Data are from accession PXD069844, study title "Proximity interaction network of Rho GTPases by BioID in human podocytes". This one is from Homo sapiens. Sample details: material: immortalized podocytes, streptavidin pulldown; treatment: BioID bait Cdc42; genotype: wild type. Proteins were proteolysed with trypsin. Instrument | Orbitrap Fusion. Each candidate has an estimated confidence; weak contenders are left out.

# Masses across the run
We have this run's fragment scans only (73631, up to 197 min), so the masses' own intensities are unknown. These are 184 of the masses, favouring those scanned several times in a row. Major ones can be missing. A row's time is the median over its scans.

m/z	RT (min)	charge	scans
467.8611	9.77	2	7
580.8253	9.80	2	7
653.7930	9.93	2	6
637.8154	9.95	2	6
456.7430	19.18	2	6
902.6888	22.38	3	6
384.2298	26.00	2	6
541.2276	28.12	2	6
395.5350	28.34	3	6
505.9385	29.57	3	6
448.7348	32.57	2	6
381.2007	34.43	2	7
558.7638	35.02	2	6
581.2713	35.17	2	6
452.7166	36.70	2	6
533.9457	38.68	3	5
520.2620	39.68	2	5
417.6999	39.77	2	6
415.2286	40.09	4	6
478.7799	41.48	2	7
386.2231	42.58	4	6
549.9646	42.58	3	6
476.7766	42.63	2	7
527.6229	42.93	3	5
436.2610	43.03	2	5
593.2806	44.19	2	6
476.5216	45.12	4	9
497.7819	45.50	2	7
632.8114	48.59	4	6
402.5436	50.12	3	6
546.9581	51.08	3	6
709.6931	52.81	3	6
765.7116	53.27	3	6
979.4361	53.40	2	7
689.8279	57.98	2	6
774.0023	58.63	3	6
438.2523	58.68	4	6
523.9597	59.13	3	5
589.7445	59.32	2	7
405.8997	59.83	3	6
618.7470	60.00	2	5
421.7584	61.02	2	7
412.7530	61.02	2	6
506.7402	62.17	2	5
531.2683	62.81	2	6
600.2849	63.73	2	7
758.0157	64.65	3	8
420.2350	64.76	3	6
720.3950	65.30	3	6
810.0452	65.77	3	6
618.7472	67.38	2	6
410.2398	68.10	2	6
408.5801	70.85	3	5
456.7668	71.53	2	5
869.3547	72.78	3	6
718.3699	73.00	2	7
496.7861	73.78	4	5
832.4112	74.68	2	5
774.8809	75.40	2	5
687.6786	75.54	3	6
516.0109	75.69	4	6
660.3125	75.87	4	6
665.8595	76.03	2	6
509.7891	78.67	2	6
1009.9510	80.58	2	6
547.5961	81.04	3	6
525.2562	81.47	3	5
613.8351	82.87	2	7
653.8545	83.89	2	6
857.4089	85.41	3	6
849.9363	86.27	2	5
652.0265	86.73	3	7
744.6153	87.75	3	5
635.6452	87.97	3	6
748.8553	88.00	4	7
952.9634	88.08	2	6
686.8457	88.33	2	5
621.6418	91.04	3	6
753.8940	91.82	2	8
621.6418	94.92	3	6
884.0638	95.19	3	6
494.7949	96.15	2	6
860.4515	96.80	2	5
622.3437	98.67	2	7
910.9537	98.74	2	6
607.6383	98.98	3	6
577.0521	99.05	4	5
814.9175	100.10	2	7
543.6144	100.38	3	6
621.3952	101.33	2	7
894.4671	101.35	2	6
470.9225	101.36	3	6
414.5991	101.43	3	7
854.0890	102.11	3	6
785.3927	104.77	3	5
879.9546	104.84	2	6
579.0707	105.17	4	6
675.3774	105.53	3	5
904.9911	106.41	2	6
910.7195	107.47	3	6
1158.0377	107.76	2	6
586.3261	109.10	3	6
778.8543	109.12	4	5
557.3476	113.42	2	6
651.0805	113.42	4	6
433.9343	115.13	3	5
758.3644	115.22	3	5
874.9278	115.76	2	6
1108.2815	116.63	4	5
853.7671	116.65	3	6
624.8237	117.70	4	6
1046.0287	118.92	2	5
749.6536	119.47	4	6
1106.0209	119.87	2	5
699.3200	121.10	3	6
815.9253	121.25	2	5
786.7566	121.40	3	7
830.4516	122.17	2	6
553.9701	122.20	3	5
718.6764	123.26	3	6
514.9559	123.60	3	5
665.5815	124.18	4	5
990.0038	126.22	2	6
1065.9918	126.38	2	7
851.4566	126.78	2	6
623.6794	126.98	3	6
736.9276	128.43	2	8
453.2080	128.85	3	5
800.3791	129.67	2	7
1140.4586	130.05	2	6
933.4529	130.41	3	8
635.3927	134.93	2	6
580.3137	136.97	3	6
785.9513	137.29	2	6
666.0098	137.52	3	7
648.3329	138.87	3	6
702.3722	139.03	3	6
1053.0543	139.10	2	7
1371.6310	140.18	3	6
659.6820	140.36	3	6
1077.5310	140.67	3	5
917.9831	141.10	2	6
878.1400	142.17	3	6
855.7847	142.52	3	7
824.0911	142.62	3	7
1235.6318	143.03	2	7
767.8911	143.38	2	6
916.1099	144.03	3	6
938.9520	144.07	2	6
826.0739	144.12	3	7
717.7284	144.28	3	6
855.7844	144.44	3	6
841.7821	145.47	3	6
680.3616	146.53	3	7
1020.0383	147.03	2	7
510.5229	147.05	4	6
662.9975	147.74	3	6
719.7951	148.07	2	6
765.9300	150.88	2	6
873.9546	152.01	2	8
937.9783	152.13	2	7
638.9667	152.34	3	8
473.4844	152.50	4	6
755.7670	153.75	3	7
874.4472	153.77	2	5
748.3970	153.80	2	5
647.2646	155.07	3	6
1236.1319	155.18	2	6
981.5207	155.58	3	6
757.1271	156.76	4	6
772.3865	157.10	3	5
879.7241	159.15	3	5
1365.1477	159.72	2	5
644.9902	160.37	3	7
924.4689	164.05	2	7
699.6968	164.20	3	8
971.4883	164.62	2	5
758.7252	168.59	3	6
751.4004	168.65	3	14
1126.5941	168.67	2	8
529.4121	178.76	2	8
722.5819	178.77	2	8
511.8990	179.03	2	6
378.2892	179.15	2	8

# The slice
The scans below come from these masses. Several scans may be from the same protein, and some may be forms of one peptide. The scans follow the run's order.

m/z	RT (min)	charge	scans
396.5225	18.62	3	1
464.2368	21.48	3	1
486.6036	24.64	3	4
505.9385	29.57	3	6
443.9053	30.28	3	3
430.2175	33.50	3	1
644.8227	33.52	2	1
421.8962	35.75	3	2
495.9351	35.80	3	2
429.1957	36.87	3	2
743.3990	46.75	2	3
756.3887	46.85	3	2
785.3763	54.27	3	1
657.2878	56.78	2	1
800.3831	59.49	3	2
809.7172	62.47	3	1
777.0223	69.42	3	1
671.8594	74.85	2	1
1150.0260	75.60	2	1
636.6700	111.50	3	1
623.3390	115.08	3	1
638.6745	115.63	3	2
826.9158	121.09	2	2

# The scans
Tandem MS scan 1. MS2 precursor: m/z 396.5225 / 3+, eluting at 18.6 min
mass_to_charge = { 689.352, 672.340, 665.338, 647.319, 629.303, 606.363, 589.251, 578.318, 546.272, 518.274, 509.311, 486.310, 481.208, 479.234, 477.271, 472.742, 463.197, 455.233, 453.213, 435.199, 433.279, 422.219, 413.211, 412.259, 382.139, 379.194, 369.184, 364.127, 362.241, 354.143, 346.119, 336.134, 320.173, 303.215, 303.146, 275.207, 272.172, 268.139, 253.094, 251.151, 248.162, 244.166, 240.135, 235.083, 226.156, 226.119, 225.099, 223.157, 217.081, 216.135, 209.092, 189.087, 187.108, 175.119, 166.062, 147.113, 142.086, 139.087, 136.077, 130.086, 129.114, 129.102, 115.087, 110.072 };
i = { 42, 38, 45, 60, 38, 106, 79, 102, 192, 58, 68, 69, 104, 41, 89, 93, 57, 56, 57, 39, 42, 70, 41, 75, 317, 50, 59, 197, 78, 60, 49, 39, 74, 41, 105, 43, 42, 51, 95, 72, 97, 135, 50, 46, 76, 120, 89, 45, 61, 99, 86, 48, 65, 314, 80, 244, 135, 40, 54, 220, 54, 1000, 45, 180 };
Candidates, best first:
  [Formyl]-HSEVETDSKK (confidence 85%)
  other (confidence 15%)
Peak assignments: y1-H2O = 129.10, b3 = 382.14, y1 = 147.11, y1-NH3 = 130.09, b3-H2O = 364.13, immonium H = 110.07, b4 = 481.21, y5 = 578.32, b2 = 253.09, a2 = 225.10, y4 = 477.27, b1 = 166.06, y3 = 362.24, a3 = 354.14, a4 = 453.21, b4-H2O = 463.20, b2-H2O = 235.08, y2 = 275.21, y6-H2O = 689.35

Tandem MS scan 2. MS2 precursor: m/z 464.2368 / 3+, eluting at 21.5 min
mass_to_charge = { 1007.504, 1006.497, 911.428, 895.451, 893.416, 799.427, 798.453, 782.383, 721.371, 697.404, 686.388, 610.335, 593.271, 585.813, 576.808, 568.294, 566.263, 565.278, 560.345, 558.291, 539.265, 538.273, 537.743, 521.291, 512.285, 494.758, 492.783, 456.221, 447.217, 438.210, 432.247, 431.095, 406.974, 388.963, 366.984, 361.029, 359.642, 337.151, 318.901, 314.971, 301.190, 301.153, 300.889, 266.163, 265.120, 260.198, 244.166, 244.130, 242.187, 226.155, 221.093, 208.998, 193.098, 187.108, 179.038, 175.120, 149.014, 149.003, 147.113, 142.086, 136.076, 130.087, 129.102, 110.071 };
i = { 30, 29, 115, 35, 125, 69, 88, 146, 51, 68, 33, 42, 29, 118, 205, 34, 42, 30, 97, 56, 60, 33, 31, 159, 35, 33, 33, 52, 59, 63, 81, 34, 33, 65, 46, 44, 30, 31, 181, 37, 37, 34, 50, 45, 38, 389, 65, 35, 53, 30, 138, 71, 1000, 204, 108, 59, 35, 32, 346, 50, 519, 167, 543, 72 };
Candidates, best first:
  GYEGK[Carboxymethyl]THKGDIK (confidence 75%)
  other (confidence 25%)
Peak assignments: a2 = 193.10, y1-H2O = 129.10, immonium Y = 136.08, y2 = 260.20, y1 = 147.11, y10-H2O(2+) = 576.81, y1-NH3 = 130.09, y9(2+) = 521.29, b2 = 221.09, y10(2+) = 585.81, y5 = 560.35, y7 = 798.45, y4 = 432.25, immonium H = 110.07, y6 = 697.40, internal-HKGD = 438.21, y2-H2O = 242.19, internal-HK = 266.16, b10(2+) = 566.26, internal-GK[Carboxymethyl] = 244.13, y9-H2O(2+) = 512.29, internal-KGD = 301.15, y8(2+) = 492.78

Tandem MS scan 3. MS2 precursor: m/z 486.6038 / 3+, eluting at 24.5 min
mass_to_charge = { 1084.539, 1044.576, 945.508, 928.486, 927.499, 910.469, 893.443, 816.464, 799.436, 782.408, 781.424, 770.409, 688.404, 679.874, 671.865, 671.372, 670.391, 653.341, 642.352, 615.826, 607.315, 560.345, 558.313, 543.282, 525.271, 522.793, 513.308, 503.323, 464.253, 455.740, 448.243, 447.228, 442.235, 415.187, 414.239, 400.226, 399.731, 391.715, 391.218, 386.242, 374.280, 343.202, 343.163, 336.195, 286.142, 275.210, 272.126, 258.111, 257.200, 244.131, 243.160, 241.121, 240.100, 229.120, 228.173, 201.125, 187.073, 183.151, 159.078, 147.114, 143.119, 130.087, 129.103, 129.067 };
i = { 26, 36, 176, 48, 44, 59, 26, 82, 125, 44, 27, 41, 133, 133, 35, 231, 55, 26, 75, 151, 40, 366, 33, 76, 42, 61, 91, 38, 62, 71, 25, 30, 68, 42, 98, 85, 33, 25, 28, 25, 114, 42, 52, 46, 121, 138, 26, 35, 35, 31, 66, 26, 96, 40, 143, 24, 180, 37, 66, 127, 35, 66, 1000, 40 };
Candidates, best first:
  VKDAVEQQGEVKK (confidence 99%)
Peak assignments: y1-H2O = 129.10, y5 = 560.35, y6-NH3 = 671.37, internal-DA = 187.07, y8 = 945.51, y11(2+) = 615.83, b2 = 228.17, y2 = 275.21, y6 = 688.40, y12(2+) = 679.87, y1 = 147.11, y7-NH3 = 799.44, internal-DAV = 286.14, y3 = 374.28, b4 = 414.24, internal-EQ-H2O = 240.10, b5 = 513.31, y7-NH3(2+) = 400.23, y7 = 816.46, b6 = 642.35, y1-NH3 = 130.09, internal-DA-CO = 159.08, y4-H2O(2+) = 243.16, y8-H2O(2+) = 464.25, y9(2+) = 522.79, y6-H2O = 670.39, y8-NH3 = 928.49, y6-NH3(2+) = 336.20, y8-H2O = 927.50, internal-DAVE = 415.19, b3 = 343.20, b7 = 770.41, y11-NH3(2+) = 607.32, internal-VE = 229.12, y4 = 503.32, y9 = 1044.58, y2-H2O = 257.20, internal-EQ = 258.11, y7-H2O(2+) = 399.73, y10(2+) = 558.31, internal-KD = 244.13, b10 = 1084.54, a4 = 386.24, internal-VE-CO = 201.13

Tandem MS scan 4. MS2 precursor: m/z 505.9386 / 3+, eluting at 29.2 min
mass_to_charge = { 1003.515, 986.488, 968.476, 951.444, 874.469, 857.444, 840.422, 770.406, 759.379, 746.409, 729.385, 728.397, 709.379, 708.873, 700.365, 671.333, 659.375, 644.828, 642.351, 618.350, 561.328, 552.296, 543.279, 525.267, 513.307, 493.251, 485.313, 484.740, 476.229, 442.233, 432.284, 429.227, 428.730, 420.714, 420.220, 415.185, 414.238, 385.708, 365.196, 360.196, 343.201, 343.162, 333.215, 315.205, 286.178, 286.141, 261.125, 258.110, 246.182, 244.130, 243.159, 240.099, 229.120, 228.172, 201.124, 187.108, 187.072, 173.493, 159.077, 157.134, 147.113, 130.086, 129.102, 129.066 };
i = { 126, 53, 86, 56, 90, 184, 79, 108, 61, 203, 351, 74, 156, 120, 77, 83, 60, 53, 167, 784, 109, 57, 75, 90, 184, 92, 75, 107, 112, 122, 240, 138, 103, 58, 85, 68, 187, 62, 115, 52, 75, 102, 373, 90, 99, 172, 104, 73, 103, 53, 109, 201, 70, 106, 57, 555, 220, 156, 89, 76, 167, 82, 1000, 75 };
Against scan 3, the neutral mass is about 58.00 Da heavier. Shared peaks include scan 3's b2, b3, b4, b5, b6, b7 and y1. Shifted by that mass: that scan's y2 to 333.22, y3 to 432.28, y4 to 561.33, y5 to 618.35, y6 to 746.41.
Candidates, best first:
  VKDAVEQQGEVK[Carboxymethyl]K (confidence 75%)
  other (confidence 25%)
Peak assignments: y1-H2O = 129.10, y5 = 618.35, y2 = 333.22, y6-NH3 = 729.39, y3 = 432.28, internal-DA = 187.07, y6 = 746.41, internal-EQ-H2O = 240.10, b4 = 414.24, y7-NH3 = 857.44, b5 = 513.31, internal-DAV = 286.14, y1 = 147.11, b6 = 642.35, y12(2+) iso1 = 709.38, y7-NH3(2+) = 429.23, y8 = 1003.52, y12(2+) = 708.87, y6-NH3(2+) = 365.20, y4 = 561.33, b7 = 770.41, b2 = 228.17, y7-H2O(2+) = 428.73, internal-VK[Carboxymethyl] = 286.18, y8-H2O(2+) = 493.25, a3 = 315.21, y7 = 874.47, internal-DA-CO = 159.08, y1-NH3 = 130.09, y12-NH3(2+) = 700.37, y9-NH3(2+) = 543.28, b3 = 343.20, a5 = 485.31, y6-H2O = 728.40, internal-EQ = 258.11, internal-VE = 229.12, internal-DAVE = 415.19, b7(2+) = 385.71, internal-VE-CO = 201.12, internal-KD = 244.13, y8-NH3 = 986.49, y11(2+) = 644.83

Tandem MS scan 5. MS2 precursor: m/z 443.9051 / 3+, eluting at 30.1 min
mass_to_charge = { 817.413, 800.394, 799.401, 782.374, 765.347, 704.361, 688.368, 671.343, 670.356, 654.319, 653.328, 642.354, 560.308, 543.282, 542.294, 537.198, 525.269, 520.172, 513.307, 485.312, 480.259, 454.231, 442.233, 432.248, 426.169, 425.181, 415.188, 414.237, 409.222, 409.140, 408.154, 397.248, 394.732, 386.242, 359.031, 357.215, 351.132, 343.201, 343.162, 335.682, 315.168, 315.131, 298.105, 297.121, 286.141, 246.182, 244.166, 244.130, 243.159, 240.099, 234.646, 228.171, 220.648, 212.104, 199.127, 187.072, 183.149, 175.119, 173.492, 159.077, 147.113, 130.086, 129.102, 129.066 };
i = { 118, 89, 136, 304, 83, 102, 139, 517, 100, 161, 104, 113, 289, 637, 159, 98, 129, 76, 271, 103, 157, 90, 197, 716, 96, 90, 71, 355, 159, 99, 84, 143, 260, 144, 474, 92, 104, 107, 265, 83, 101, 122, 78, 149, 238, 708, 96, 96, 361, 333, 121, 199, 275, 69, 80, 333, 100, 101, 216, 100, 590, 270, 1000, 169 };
Against scan 3, the neutral mass is about 128.10 Da lighter. Shared peaks include that scan's b2, b3, b4, b5, b6 and y1. Moved by the same mass: that scan's y3 to 246.18 (y2 here), y5 to 432.25 (y4 here), y6 to 560.31 (y5 here), y7 to 688.37 (y6 here), y8 to 817.41 (y7 here).
Candidates, best first:
  VKDAVEQQGEVK (confidence 99%)
Peak assignments: y1-H2O = 129.10, y4 = 432.25, y2 = 246.18, y5-NH3 = 543.28, y1 = 147.11, y6-NH3 = 671.34, b4 = 414.24, internal-DA = 187.07, y5 = 560.31, b5 = 513.31, y1-NH3 = 130.09, internal-DAV = 286.14, b2 = 228.17, y5-H2O = 542.29, internal-QGE-H2O = 297.12, a4 = 386.24, y6 = 688.37, y7-H2O = 799.40, internal-QGE = 315.13, y7 = 817.41, b6 = 642.35, b3 = 343.20, a5 = 485.31, internal-KDA = 315.17, internal-DA-CO = 159.08, y6-H2O = 670.36, internal-KD = 244.13, y3-H2O = 357.22, y7-NH3 = 800.39, y6-H2O(2+) = 335.68, internal-DAVE = 415.19

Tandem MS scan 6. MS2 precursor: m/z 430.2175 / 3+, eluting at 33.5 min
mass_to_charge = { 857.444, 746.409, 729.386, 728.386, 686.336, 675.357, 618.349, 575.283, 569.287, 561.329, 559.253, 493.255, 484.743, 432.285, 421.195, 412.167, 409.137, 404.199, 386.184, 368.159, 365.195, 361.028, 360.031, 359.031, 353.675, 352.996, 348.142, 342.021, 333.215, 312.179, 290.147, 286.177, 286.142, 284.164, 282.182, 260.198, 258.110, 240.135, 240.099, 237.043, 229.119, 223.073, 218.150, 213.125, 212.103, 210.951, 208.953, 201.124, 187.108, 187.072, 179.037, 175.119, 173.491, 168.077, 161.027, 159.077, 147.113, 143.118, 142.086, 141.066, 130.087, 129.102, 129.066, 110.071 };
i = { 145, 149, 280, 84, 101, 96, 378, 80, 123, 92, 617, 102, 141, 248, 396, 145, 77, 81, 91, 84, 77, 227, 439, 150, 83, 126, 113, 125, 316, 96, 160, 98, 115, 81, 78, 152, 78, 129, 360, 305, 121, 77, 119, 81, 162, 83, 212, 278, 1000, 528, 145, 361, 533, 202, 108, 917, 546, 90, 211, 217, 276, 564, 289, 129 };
Candidates, best first:
  DAVEQQGEVK[Carboxymethyl]K (confidence 75%)
  other (confidence 25%)
Peak assignments: a2 = 159.08, y1-H2O = 129.10, y1 = 147.11, b2 = 187.07, y5 = 618.35, y2 = 333.22, y6-NH3 = 729.39, y1-NH3 = 130.09, y3 = 432.29, y6 = 746.41, y7-NH3 = 857.44, b3 = 286.14, y8-H2O(2+) = 493.26, y4 = 561.33, y6-NH3(2+) = 365.20

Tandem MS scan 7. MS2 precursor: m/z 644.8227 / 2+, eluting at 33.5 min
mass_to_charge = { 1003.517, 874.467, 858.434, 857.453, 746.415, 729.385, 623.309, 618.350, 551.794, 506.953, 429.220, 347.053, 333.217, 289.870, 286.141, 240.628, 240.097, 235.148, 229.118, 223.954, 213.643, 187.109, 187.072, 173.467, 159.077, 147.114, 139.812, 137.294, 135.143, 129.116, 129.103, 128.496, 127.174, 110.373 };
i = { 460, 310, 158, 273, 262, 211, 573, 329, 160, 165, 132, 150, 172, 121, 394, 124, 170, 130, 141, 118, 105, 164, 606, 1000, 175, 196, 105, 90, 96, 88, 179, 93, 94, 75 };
Candidates, best first:
  DAVEQQGEVK[Carboxymethyl]K (confidence 75%)
  other (confidence 25%)
Peak assignments: b2 = 187.07, y8 = 1003.52, b3 = 286.14, y5 = 618.35, y7 = 874.47, y7-NH3 = 857.45, y6 = 746.42, y6-NH3 = 729.39, y1 = 147.11, y1-H2O = 129.10, a2 = 159.08, y2 = 333.22, y9(2+) = 551.79, internal-VE = 229.12, y7-NH3(2+) = 429.22

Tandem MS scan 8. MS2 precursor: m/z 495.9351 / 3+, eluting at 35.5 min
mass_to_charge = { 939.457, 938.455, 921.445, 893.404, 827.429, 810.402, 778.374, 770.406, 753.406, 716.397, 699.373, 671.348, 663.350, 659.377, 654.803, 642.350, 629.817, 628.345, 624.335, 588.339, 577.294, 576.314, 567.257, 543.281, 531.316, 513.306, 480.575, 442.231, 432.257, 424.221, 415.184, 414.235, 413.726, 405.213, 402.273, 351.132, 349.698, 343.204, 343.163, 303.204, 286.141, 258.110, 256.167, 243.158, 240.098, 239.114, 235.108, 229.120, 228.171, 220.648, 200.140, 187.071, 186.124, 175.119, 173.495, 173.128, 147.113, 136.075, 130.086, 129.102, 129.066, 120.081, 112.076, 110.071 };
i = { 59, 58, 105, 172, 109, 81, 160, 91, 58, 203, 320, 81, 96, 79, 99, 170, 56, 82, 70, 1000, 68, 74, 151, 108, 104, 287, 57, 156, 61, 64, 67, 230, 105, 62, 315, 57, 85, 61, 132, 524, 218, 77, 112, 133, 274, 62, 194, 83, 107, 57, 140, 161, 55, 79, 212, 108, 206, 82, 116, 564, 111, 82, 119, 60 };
Relative to scan 3, this peptide measures about 27.99 Da heavier. Shared peaks include that scan's b2, b3, b4, b5, b6, b7 and y1. Moved by the same mass: that scan's y2 to 303.20, y3 to 402.27, y4 to 531.32, y5 to 588.34, y6 to 716.40.
Candidates, best first:
  VKDAVEQQGEVK[Formyl]K (confidence 90%)
Peak assignments: y5 = 588.34, y1-H2O = 129.10, y2 = 303.20, y6-NH3 = 699.37, y3 = 402.27, b5 = 513.31, internal-EQ-H2O = 240.10, b4 = 414.24, internal-DAV = 286.14, y1 = 147.11, y6 = 716.40, b6 = 642.35, internal-DA = 187.07, internal-GEVK[Formyl] = 442.23, y1-NH3 = 130.09, internal-VK[Formyl] = 256.17, y7-NH3 = 827.43, b2 = 228.17, y7-H2O(2+) = 413.73, y4 = 531.32, b7 = 770.41, y6-H2O(2+) = 349.70, internal-VE = 229.12, internal-EQ = 258.11, b6-H2O = 624.34, internal-DAVE = 415.18, b3 = 343.20, b9-NH3 iso1 = 939.46, b9-NH3 = 938.46, y11(2+) = 629.82

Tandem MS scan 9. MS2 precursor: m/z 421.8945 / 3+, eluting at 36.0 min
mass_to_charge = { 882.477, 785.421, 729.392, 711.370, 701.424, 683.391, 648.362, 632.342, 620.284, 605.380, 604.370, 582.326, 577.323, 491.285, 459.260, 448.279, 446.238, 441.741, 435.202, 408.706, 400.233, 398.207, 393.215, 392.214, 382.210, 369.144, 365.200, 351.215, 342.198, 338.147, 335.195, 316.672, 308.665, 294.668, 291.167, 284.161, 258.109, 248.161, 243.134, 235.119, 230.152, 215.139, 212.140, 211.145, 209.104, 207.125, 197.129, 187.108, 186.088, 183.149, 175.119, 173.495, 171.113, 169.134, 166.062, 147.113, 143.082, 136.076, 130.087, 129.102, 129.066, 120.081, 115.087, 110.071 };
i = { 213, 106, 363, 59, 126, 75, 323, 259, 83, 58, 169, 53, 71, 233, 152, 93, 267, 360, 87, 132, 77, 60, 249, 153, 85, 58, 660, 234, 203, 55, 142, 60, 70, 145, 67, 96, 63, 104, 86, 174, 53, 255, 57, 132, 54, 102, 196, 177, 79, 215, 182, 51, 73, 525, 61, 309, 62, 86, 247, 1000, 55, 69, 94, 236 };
Candidates, best first:
  PVANPHAEISTK (confidence 99%)
Peak assignments: y1-H2O = 129.10, a2 = 169.13, y8(2+) = 441.74, y6 = 648.36, y1 = 147.11, precursor(2+) = 632.34, y7(2+) = 393.22, y1-NH3 = 130.09, immonium H = 110.07, y8 = 882.48, b2 = 197.13, y3 = 335.20, b8(2+) = 408.71, y7 = 785.42, y2 = 248.16, y4 = 448.28, internal-PHAE = 435.20, b4 = 382.21, y5 = 577.32, b6(2+) = 308.67, internal-HAE = 338.15, y2-H2O = 230.15

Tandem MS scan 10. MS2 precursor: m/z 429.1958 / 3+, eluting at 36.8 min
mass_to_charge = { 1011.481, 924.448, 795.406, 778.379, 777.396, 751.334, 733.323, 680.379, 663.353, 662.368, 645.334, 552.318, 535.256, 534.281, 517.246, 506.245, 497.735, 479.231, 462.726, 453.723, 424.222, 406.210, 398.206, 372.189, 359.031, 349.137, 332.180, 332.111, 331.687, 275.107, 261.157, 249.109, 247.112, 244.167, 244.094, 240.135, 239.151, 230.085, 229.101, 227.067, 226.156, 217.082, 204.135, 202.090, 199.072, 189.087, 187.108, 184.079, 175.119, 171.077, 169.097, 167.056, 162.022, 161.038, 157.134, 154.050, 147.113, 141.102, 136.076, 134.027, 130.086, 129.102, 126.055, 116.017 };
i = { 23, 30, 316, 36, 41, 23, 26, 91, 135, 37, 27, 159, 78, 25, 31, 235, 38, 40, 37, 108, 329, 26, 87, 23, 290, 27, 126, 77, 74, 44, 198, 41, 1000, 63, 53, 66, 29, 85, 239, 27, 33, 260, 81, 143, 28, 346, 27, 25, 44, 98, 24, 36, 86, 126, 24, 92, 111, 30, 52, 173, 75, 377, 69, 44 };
Candidates, best first:
  C[Carboxymethyl]ISEDQKYGGK (confidence 99%)
Peak assignments: a2 = 247.11, y1-H2O = 129.10, internal-SE-CO = 189.09, y4 = 424.22, y7 = 795.41, internal-SE = 217.08, y9(2+) = 506.25, y3 = 261.16, a1 = 134.03, y5 = 552.32, y6-NH3 = 663.35, y6-NH3(2+) = 332.18, y1 = 147.11, y8-H2O(2+) = 453.72, y6 = 680.38, y7(2+) = 398.21, y2 = 204.14, internal-DQKY = 535.26, internal-SED = 332.11, y1-NH3 = 130.09, internal-DQ = 244.09, immonium Y = 136.08, b2 = 275.11, y7-H2O = 777.40, y9-NH3(2+) = 497.74, y8(2+) = 462.73, y7-NH3 = 778.38, y8 = 924.45, internal-SE-H2O = 199.07, y2-NH3 = 187.11, y4-H2O = 406.21, internal-DQK = 372.19, y9 = 1011.48

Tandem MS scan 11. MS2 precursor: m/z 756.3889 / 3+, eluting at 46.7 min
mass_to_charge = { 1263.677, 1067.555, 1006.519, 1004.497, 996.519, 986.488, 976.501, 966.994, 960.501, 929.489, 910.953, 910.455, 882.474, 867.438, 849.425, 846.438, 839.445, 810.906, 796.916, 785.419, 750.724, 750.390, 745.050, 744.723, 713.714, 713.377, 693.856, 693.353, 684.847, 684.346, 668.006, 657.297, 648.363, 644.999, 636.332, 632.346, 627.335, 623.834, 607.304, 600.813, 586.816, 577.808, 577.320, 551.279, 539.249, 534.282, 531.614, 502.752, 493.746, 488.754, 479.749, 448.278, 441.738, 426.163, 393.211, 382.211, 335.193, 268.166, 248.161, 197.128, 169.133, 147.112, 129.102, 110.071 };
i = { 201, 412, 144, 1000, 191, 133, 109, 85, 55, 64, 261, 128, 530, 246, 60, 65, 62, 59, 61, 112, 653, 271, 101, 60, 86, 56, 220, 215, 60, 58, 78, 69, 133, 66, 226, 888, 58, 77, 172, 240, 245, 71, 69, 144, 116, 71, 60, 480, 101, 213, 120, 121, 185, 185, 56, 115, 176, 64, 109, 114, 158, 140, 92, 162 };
Compared with scan 9, this peptide measures about 1003.48 Da heavier. The peaks in common include scan 9's y3, y4, y5, y6, y7, y7(2+), y8 and y8(2+). Moved by the same mass, divided by the ion's charge: that scan's b8(2+) to 910.46 (b16(2+) here).
Candidates, best first:
  EQDQRPLHPVANPHAEISTK (confidence 99%)
Peak assignments: b8 = 1004.50, y12(2+) = 632.35, precursor-NH3(3+) = 750.72, y8 = 882.47, b8(2+) = 502.75, y10 = 1067.56, precursor-H2O(3+) = 750.39, b16(2+) iso1 = 910.95, b7 = 867.44, b10(2+) = 600.81, b11(2+) = 636.33, b12(2+) iso1 = 693.86, b12(2+) = 693.35, y12 = 1263.68, y9 = 996.52, y8(2+) = 441.74, y3 = 335.19, immonium H = 110.07, internal-PV-CO = 169.13, b9(2+) = 551.28, y1 = 147.11, y6 = 648.36, b8-H2O = 986.49, b16(2+) = 910.46, y4 = 448.28, internal-PVAN = 382.21, internal-PV = 197.13, y7 = 785.42, a8 = 976.50, y2 = 248.16, b8-H2O(2+) = 493.75, y1-H2O = 129.10, y19(3+) iso1 = 713.71, b17(2+) = 966.99, y12-NH3(2+) = 623.83, y10(2+) = 534.28, y5 = 577.32, b5 = 657.30, internal-PVA = 268.17, a7 = 839.45, b7-H2O = 849.43, b12-NH3(2+) = 684.85, b12-H2O(2+) = 684.35, b11-H2O(2+) = 627.34, y7(2+) = 393.21, y19(3+) = 713.38

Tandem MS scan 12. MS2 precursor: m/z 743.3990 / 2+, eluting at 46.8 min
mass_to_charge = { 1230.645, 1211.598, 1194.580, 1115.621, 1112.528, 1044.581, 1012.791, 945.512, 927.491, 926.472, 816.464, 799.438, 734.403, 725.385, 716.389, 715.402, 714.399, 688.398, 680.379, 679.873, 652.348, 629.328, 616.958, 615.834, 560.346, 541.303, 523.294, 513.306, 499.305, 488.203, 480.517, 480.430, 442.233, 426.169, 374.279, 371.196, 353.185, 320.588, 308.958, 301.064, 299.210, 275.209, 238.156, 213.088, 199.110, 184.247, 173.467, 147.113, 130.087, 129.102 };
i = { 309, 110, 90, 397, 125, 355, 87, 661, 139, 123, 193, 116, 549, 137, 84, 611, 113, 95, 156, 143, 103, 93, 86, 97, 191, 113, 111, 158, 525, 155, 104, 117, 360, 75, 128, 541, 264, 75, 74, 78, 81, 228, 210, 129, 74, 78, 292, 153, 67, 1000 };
Against scan 3, the neutral mass is about 27.99 Da heavier. Shared peaks include that scan's y3, y5, y6, y7, y8, y9, y11(2+) and y12(2+). Shifted by that mass: scan 3's b3 to 371.20, b4 to 442.23, b5 to 541.30, b10 to 1112.53.
Candidates, best first:
  [Formyl]-VKDAVEQQGEVKK (confidence 90%)
Peak assignments: y1-H2O = 129.10, y8 = 945.51, precursor-H2O(2+) = 734.40, b3 = 371.20, y10 = 1115.62, b4 = 442.23, y9 = 1044.58, y11 = 1230.65, b3-H2O = 353.19, y2 = 275.21, b2-H2O = 238.16, y7 = 816.46, y5 = 560.35, a5 = 513.31, y12(2+) iso1 = 680.38, y1 = 147.11, y12(2+) = 679.87, y8-H2O = 927.49, y3 = 374.28, b10 = 1112.53, b8 = 926.47, y7-NH3 = 799.44, b5 = 541.30, b5-H2O = 523.29, b11 = 1211.60, y11(2+) = 615.83, y6 = 688.40, b11-NH3 = 1194.58, y1-NH3 = 130.09

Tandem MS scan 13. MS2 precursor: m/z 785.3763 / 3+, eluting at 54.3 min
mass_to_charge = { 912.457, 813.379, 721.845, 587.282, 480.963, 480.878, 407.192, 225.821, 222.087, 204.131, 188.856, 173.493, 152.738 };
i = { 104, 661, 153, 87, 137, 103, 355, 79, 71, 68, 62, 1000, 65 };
Candidates, best first:
  KKGQEADLEAGGEEVPEAN[Ammonia-loss]GSAGK (confidence 35%)
  other (confidence 65%)
Peak assignments: y9 = 813.38, y9(2+) = 407.19, b14(2+) = 721.85, y7 = 587.28

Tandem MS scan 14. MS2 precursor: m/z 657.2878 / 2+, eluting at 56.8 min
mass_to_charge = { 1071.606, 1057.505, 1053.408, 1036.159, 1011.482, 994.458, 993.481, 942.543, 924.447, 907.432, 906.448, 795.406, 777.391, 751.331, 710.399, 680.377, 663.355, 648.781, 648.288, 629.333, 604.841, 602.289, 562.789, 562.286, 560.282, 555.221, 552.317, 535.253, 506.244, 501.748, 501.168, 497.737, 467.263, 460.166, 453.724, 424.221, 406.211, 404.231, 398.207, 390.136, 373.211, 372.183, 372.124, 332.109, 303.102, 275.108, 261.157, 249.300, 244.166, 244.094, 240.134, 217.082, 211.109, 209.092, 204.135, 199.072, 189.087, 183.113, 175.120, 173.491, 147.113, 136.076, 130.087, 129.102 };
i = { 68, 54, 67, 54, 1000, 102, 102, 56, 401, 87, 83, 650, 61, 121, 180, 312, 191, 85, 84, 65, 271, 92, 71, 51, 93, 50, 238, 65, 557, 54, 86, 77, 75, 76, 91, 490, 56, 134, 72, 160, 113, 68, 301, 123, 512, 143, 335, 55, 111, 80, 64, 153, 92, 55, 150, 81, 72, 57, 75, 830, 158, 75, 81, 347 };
Relative to scan 10, this peptide measures about 28.00 Da heavier. Recurring here: scan 10's y4, y5, y6, y7, y7(2+), y8, y9 and y9(2+). Shifted by that mass: scan 10's b2 to 303.10.
Candidates, best first:
  [Formyl]-C[Carboxymethyl]ISEDQKYGGK (confidence 90%)
Peak assignments: y9 = 1011.48, y7 = 795.41, y9(2+) = 506.24, b2 = 303.10, y4 = 424.22, y8 = 924.45, y1-H2O = 129.10, y3 = 261.16, y6 = 680.38, b3-H2O = 372.12, y5 = 552.32, y6-NH3 = 663.36, b3 = 390.14, y1 = 147.11, internal-SE = 217.08, y2 = 204.14, a2 = 275.11, internal-SED = 332.11, y9-H2O = 993.48, y9-NH3 = 994.46, y8-H2O(2+) = 453.72, b4-H2O = 501.17, precursor-NH3(2+) = 648.78, precursor-H2O(2+) = 648.29, y1-NH3 = 130.09, internal-SE-H2O = 199.07, internal-DQ = 244.09, immonium Y = 136.08, internal-SE-CO = 189.09, y7(2+) = 398.21, y10(2+) = 562.79, internal-DQKY = 535.25, y7-H2O = 777.39, y4-H2O = 406.21

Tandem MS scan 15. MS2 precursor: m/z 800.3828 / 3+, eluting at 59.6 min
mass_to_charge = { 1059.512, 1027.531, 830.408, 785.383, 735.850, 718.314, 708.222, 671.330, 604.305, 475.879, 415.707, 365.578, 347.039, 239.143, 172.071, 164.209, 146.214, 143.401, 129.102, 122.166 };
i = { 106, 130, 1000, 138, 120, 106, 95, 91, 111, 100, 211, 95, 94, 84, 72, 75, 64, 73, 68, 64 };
Candidates, best first:
  [Formyl]-KKGQEADLEAGGEEVPEANGSAGK (confidence 35%)
  other (confidence 65%)
Peak assignments: y9 = 830.41, y9(2+) = 415.71, b7 = 785.38, b9 = 1027.53, b14(2+) = 735.85, y7 = 604.31, b13(2+) = 671.33, a1 = 129.10

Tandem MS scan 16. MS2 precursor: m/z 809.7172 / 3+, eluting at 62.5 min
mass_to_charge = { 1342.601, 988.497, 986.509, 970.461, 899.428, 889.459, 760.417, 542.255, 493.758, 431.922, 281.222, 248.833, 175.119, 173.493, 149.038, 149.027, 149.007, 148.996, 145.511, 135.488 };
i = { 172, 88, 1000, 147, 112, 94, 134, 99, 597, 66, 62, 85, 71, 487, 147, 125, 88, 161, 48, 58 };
Candidates, best first:
  [Formyl]-KGQEADLEAGGEEVPEANGSAGKR (confidence 35%)
  other (confidence 65%)
Peak assignments: y10 = 986.51, y10(2+) = 493.76, b13 = 1342.60, b9 = 970.46, y8 = 760.42, b8 = 899.43, b5 = 542.26, y9 = 889.46, y1 = 175.12

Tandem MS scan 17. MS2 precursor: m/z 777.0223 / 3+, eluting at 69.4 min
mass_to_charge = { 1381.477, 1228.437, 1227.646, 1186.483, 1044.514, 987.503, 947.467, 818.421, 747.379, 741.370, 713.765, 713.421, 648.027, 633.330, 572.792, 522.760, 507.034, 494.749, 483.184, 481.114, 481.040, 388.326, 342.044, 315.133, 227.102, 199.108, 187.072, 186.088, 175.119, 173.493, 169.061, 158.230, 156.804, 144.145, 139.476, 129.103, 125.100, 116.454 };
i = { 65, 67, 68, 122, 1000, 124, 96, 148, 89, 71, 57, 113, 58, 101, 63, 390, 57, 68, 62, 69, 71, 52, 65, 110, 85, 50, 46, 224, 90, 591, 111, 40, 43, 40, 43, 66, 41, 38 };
Candidates, best first:
  GQEADLEAGGEEVPEANGSAGK[Carboxymethyl]R (confidence 35%)
  other (confidence 65%)
Peak assignments: y10 = 1044.51, y10(2+) = 522.76, b2 = 186.09, y8 = 818.42, b12 = 1186.48, b2-NH3 = 169.06, b3 = 315.13, y6 = 633.33, y9 = 947.47, y1 = 175.12, y7 = 747.38, internal-PE = 227.10, b5-H2O = 483.18, internal-PE-CO = 199.11, internal-AD = 187.07

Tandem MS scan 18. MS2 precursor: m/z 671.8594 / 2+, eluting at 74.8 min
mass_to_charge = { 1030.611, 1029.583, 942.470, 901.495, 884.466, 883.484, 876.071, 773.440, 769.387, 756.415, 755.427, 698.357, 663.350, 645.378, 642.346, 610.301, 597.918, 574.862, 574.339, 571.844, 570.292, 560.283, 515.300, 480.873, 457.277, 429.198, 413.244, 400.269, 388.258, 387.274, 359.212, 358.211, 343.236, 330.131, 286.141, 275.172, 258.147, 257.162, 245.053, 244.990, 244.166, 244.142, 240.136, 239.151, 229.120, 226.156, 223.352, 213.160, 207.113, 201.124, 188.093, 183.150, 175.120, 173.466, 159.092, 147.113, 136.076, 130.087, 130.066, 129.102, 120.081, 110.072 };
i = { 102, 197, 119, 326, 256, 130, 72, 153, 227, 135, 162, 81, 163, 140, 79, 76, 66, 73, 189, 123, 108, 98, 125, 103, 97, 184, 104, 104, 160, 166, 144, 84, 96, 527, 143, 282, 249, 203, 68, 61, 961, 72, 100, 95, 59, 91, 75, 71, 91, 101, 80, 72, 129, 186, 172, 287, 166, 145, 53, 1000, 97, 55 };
Candidates, best first:
  [Formyl]-GDIKQQAWIQK (confidence 90%)
Peak assignments: y1-H2O = 129.10, y7 = 901.50, y1 = 147.11, y2 = 275.17, y7-NH3 = 884.47, y2-NH3 = 258.15, b7 = 769.39, y2-H2O = 257.16, y8 = 1029.58, y4 = 574.34, immonium W = 159.09, precursor-NH3(2+) = 663.35, y3 = 388.26, y6 = 773.44, y1-NH3 = 130.09, a3 = 286.14, y5 = 645.38, y6-NH3 = 756.42, y8(2+) = 515.30, y9(2+) = 571.84, b5 = 570.29, b6 = 698.36

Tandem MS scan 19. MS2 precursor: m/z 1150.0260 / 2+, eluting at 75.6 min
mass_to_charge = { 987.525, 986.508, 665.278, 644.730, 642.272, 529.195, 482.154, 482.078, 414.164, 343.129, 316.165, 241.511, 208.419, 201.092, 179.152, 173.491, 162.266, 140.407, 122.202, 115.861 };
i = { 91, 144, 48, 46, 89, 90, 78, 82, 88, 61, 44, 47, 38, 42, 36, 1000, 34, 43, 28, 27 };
Candidates, best first:
  [Formyl]-GQEADLEAGGEEVPEANGSAGKR (confidence 40%)
  other (confidence 60%)
Peak assignments: y10 = 986.51, b5 = 529.20, b6 = 642.27, b4 = 414.16, b3 = 343.13

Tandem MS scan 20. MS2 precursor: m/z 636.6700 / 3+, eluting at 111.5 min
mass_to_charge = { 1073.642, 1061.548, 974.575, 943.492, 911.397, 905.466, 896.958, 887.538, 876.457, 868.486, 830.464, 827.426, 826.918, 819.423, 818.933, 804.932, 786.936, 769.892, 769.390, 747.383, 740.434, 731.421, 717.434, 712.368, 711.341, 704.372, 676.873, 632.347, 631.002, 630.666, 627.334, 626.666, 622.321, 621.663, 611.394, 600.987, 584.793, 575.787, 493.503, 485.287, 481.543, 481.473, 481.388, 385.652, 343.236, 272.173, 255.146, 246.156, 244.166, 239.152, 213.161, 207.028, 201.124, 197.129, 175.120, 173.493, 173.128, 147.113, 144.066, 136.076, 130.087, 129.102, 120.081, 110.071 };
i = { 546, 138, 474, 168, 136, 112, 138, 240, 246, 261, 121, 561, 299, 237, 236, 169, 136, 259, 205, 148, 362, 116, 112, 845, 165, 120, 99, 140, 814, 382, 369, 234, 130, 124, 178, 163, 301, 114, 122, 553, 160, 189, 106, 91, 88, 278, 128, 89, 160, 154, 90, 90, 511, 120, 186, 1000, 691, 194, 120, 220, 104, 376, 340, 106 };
Candidates, best first:
  VRELLEQISAFDNVPR + a sodium ion in place of a proton (+21.982 Da) (site open) (confidence 90%)
Peak assignments: b12(2+) = 712.37, precursor-NH3(3+) = 631.00, y14(2+) iso1 = 827.43, y4 = 485.29, precursor-H2O(3+) = 630.67, b6 = 740.43, b2-NH3(2+) = 120.08, y10(2+) = 584.79, y14(2+) = 826.92, y2 = 272.17, b7 = 868.49, b13(2+) iso1 = 769.89, b14(2+) = 818.93, b13(2+) = 769.39, y1 = 175.12, b5 = 611.39, b2-NH3 = 239.15, y2-NH3 = 255.15, y10-H2O(2+) = 575.79

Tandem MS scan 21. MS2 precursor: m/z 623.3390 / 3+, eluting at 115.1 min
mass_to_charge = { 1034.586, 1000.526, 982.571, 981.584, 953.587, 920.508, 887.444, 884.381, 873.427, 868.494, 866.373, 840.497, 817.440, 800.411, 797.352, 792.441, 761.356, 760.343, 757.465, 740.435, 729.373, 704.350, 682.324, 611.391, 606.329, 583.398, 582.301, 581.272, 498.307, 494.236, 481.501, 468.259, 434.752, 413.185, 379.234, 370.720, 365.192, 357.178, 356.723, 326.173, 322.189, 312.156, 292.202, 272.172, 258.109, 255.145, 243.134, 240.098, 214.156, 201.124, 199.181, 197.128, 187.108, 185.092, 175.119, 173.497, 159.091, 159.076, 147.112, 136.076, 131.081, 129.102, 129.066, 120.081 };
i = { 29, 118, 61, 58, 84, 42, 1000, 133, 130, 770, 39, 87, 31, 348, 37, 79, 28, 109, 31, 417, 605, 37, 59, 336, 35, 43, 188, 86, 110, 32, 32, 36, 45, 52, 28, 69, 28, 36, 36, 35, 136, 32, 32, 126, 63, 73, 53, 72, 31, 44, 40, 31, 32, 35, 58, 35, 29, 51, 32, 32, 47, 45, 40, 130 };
Against scan 20, this peptide measures about 39.99 Da lighter. The peaks in common include that scan's b5, b6, b7, y1 and y2.
Candidates, best first:
  VRELLEQISAFD[Dehydrated]NVPR (confidence 90%)
Peak assignments: y8 = 887.44, b7 = 868.49, y6 = 729.37, b6 = 740.44, y7 = 800.41, b5 = 611.39, y5 = 582.30, b2-NH3(2+) = 120.08, y2 = 272.17, y9 = 1000.53, b4 = 498.31, a7 = 840.50, a8 = 953.59, y2-NH3 = 255.15, internal-EQ-H2O = 240.10, b6(2+) = 370.72, internal-EQ = 258.11, y1 = 175.12, b8 = 981.58, internal-EL = 243.13, internal-SA = 159.08, internal-SA-CO = 131.08, b7(2+) = 434.75, internal-IS = 201.12, a5 = 583.40, y4-NH3 = 468.26, internal-VP = 197.13, y6(2+) = 365.19

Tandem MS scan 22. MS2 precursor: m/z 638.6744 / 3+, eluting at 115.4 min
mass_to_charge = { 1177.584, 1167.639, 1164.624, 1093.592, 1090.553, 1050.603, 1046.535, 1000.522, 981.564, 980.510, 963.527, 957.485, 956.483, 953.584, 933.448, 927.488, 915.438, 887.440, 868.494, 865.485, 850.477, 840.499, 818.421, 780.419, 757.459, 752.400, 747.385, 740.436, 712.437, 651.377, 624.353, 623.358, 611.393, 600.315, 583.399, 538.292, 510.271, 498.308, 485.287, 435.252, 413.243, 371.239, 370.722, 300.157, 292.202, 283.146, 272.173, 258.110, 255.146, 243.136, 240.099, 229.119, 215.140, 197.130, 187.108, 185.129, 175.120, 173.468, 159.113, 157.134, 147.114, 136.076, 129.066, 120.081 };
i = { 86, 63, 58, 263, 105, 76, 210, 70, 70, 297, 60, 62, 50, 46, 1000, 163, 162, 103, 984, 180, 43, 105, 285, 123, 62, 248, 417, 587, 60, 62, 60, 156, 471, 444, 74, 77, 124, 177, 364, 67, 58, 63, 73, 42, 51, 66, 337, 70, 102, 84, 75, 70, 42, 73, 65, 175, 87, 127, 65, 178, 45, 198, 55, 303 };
Against scan 20, this peptide measures about 6.01 Da heavier. Recurring here: that scan's b5, b6, b7, y1, y2 and y4.
Candidates, best first:
  VRELLEQIS[Formyl]AFDNVPR (confidence 90%)
Peak assignments: y8 = 933.45, b7 = 868.49, b6 = 740.44, b5 = 611.39, y5 = 600.32, y6 = 747.39, y4 = 485.29, y2 = 272.17, immonium F = 120.08, y7 = 818.42, y9 = 1046.54, b4 = 498.31, y8-H2O = 915.44, a7 = 840.50, y2-NH3 = 255.15, y1 = 175.12, internal-EL = 243.14, internal-EQ-H2O = 240.10, a5 = 583.40, b6(2+) = 370.72, internal-VP = 197.13, internal-IS[Formyl] = 229.12, internal-EQ = 258.11, y3 = 371.24, b10 = 1167.64, a6 = 712.44, b7-H2O = 850.48, internal-EL-CO = 215.14, internal-IS[Formyl]A = 300.16

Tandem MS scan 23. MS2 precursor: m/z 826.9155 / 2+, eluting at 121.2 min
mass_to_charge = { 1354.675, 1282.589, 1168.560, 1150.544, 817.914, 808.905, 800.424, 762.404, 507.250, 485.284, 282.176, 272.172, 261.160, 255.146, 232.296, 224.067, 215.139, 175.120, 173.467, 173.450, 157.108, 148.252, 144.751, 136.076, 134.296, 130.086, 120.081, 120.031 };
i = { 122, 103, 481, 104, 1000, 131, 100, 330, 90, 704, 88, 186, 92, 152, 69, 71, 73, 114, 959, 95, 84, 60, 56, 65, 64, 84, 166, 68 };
Candidates, best first:
  ELLEQISAFDNVPR with a sodium ion in place of a proton (+21.982 Da) (unlocalised) (confidence 35%)
  other (confidence 65%)
Peak assignments: precursor-H2O(2+) = 817.91, y4 = 485.28, b10 = 1168.56, y13(2+) = 762.40, y2 = 272.17, immonium F = 120.08, y2-NH3 = 255.15, y1 = 175.12, b10-H2O = 1150.54, b11 = 1282.59, y1-H2O = 157.11, a2 = 215.14

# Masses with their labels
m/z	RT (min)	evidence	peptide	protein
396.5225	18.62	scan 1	[Formyl]-HSEVETDSKK	LYAR
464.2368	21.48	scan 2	GYEGK[Carboxymethyl]THKGDIK (uncertain)	LYAR, if the peptide is right
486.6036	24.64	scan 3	VKDAVEQQGEVKK	LYAR
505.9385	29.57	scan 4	VKDAVEQQGEVK[Carboxymethyl]K (uncertain)	LYAR, if the peptide is right
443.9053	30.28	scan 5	VKDAVEQQGEVK	LYAR
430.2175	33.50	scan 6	DAVEQQGEVK[Carboxymethyl]K (uncertain)	LYAR, if the peptide is right
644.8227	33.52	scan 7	DAVEQQGEVK[Carboxymethyl]K (uncertain)	LYAR, if the peptide is right
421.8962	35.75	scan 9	PVANPHAEISTK	LYAR
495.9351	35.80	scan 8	VKDAVEQQGEVK[Formyl]K	LYAR
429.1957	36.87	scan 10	C[Carboxymethyl]ISEDQKYGGK	LYAR
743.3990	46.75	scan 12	[Formyl]-VKDAVEQQGEVKK	LYAR
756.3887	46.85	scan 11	EQDQRPLHPVANPHAEISTK	LYAR
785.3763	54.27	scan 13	KKGQEADLEAGGEEVPEAN[Ammonia-loss]GSAGK (only a guess)	LYAR, if the peptide is right
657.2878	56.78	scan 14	[Formyl]-C[Carboxymethyl]ISEDQKYGGK	LYAR
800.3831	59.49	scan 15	[Formyl]-KKGQEADLEAGGEEVPEANGSAGK (only a guess)	LYAR, if the peptide is right
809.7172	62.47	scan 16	[Formyl]-KGQEADLEAGGEEVPEANGSAGKR (only a guess)	LYAR, if the peptide is right
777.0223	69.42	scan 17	GQEADLEAGGEEVPEANGSAGK[Carboxymethyl]R (only a guess)	LYAR, if the peptide is right
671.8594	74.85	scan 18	[Formyl]-GDIKQQAWIQK	LYAR
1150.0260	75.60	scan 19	[Formyl]-GQEADLEAGGEEVPEANGSAGKR (only a guess)	LYAR, if the peptide is right
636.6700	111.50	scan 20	VRELLEQISAFDNVPR and a sodium ion in place of a proton (+21.982 Da), position not fixed by the fragments	LYAR
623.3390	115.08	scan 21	VRELLEQISAFD[Dehydrated]NVPR	LYAR
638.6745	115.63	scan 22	VRELLEQIS[Formyl]AFDNVPR	LYAR
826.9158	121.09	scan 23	ELLEQISAFDNVPR, carrying a sodium ion in place of a proton (+21.982 Da) at an undetermined site (only a guess)	LYAR, if the peptide is right

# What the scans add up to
- Scans 1, 3, 5, 8, 9, 10, 11, 12, 14, 18, 20, 21 and 22: 8 peptides of Cell growth-regulating nucleolar protein (LYAR, Q9NX58). These scans cover residues 51-61, 70-80, 94-109, 149-168, 174-186 and 275-284 of its 379 residues. Scans 2, 4, 6, 7, 13, 15, 16, 17, 19 and 23 may belong here too.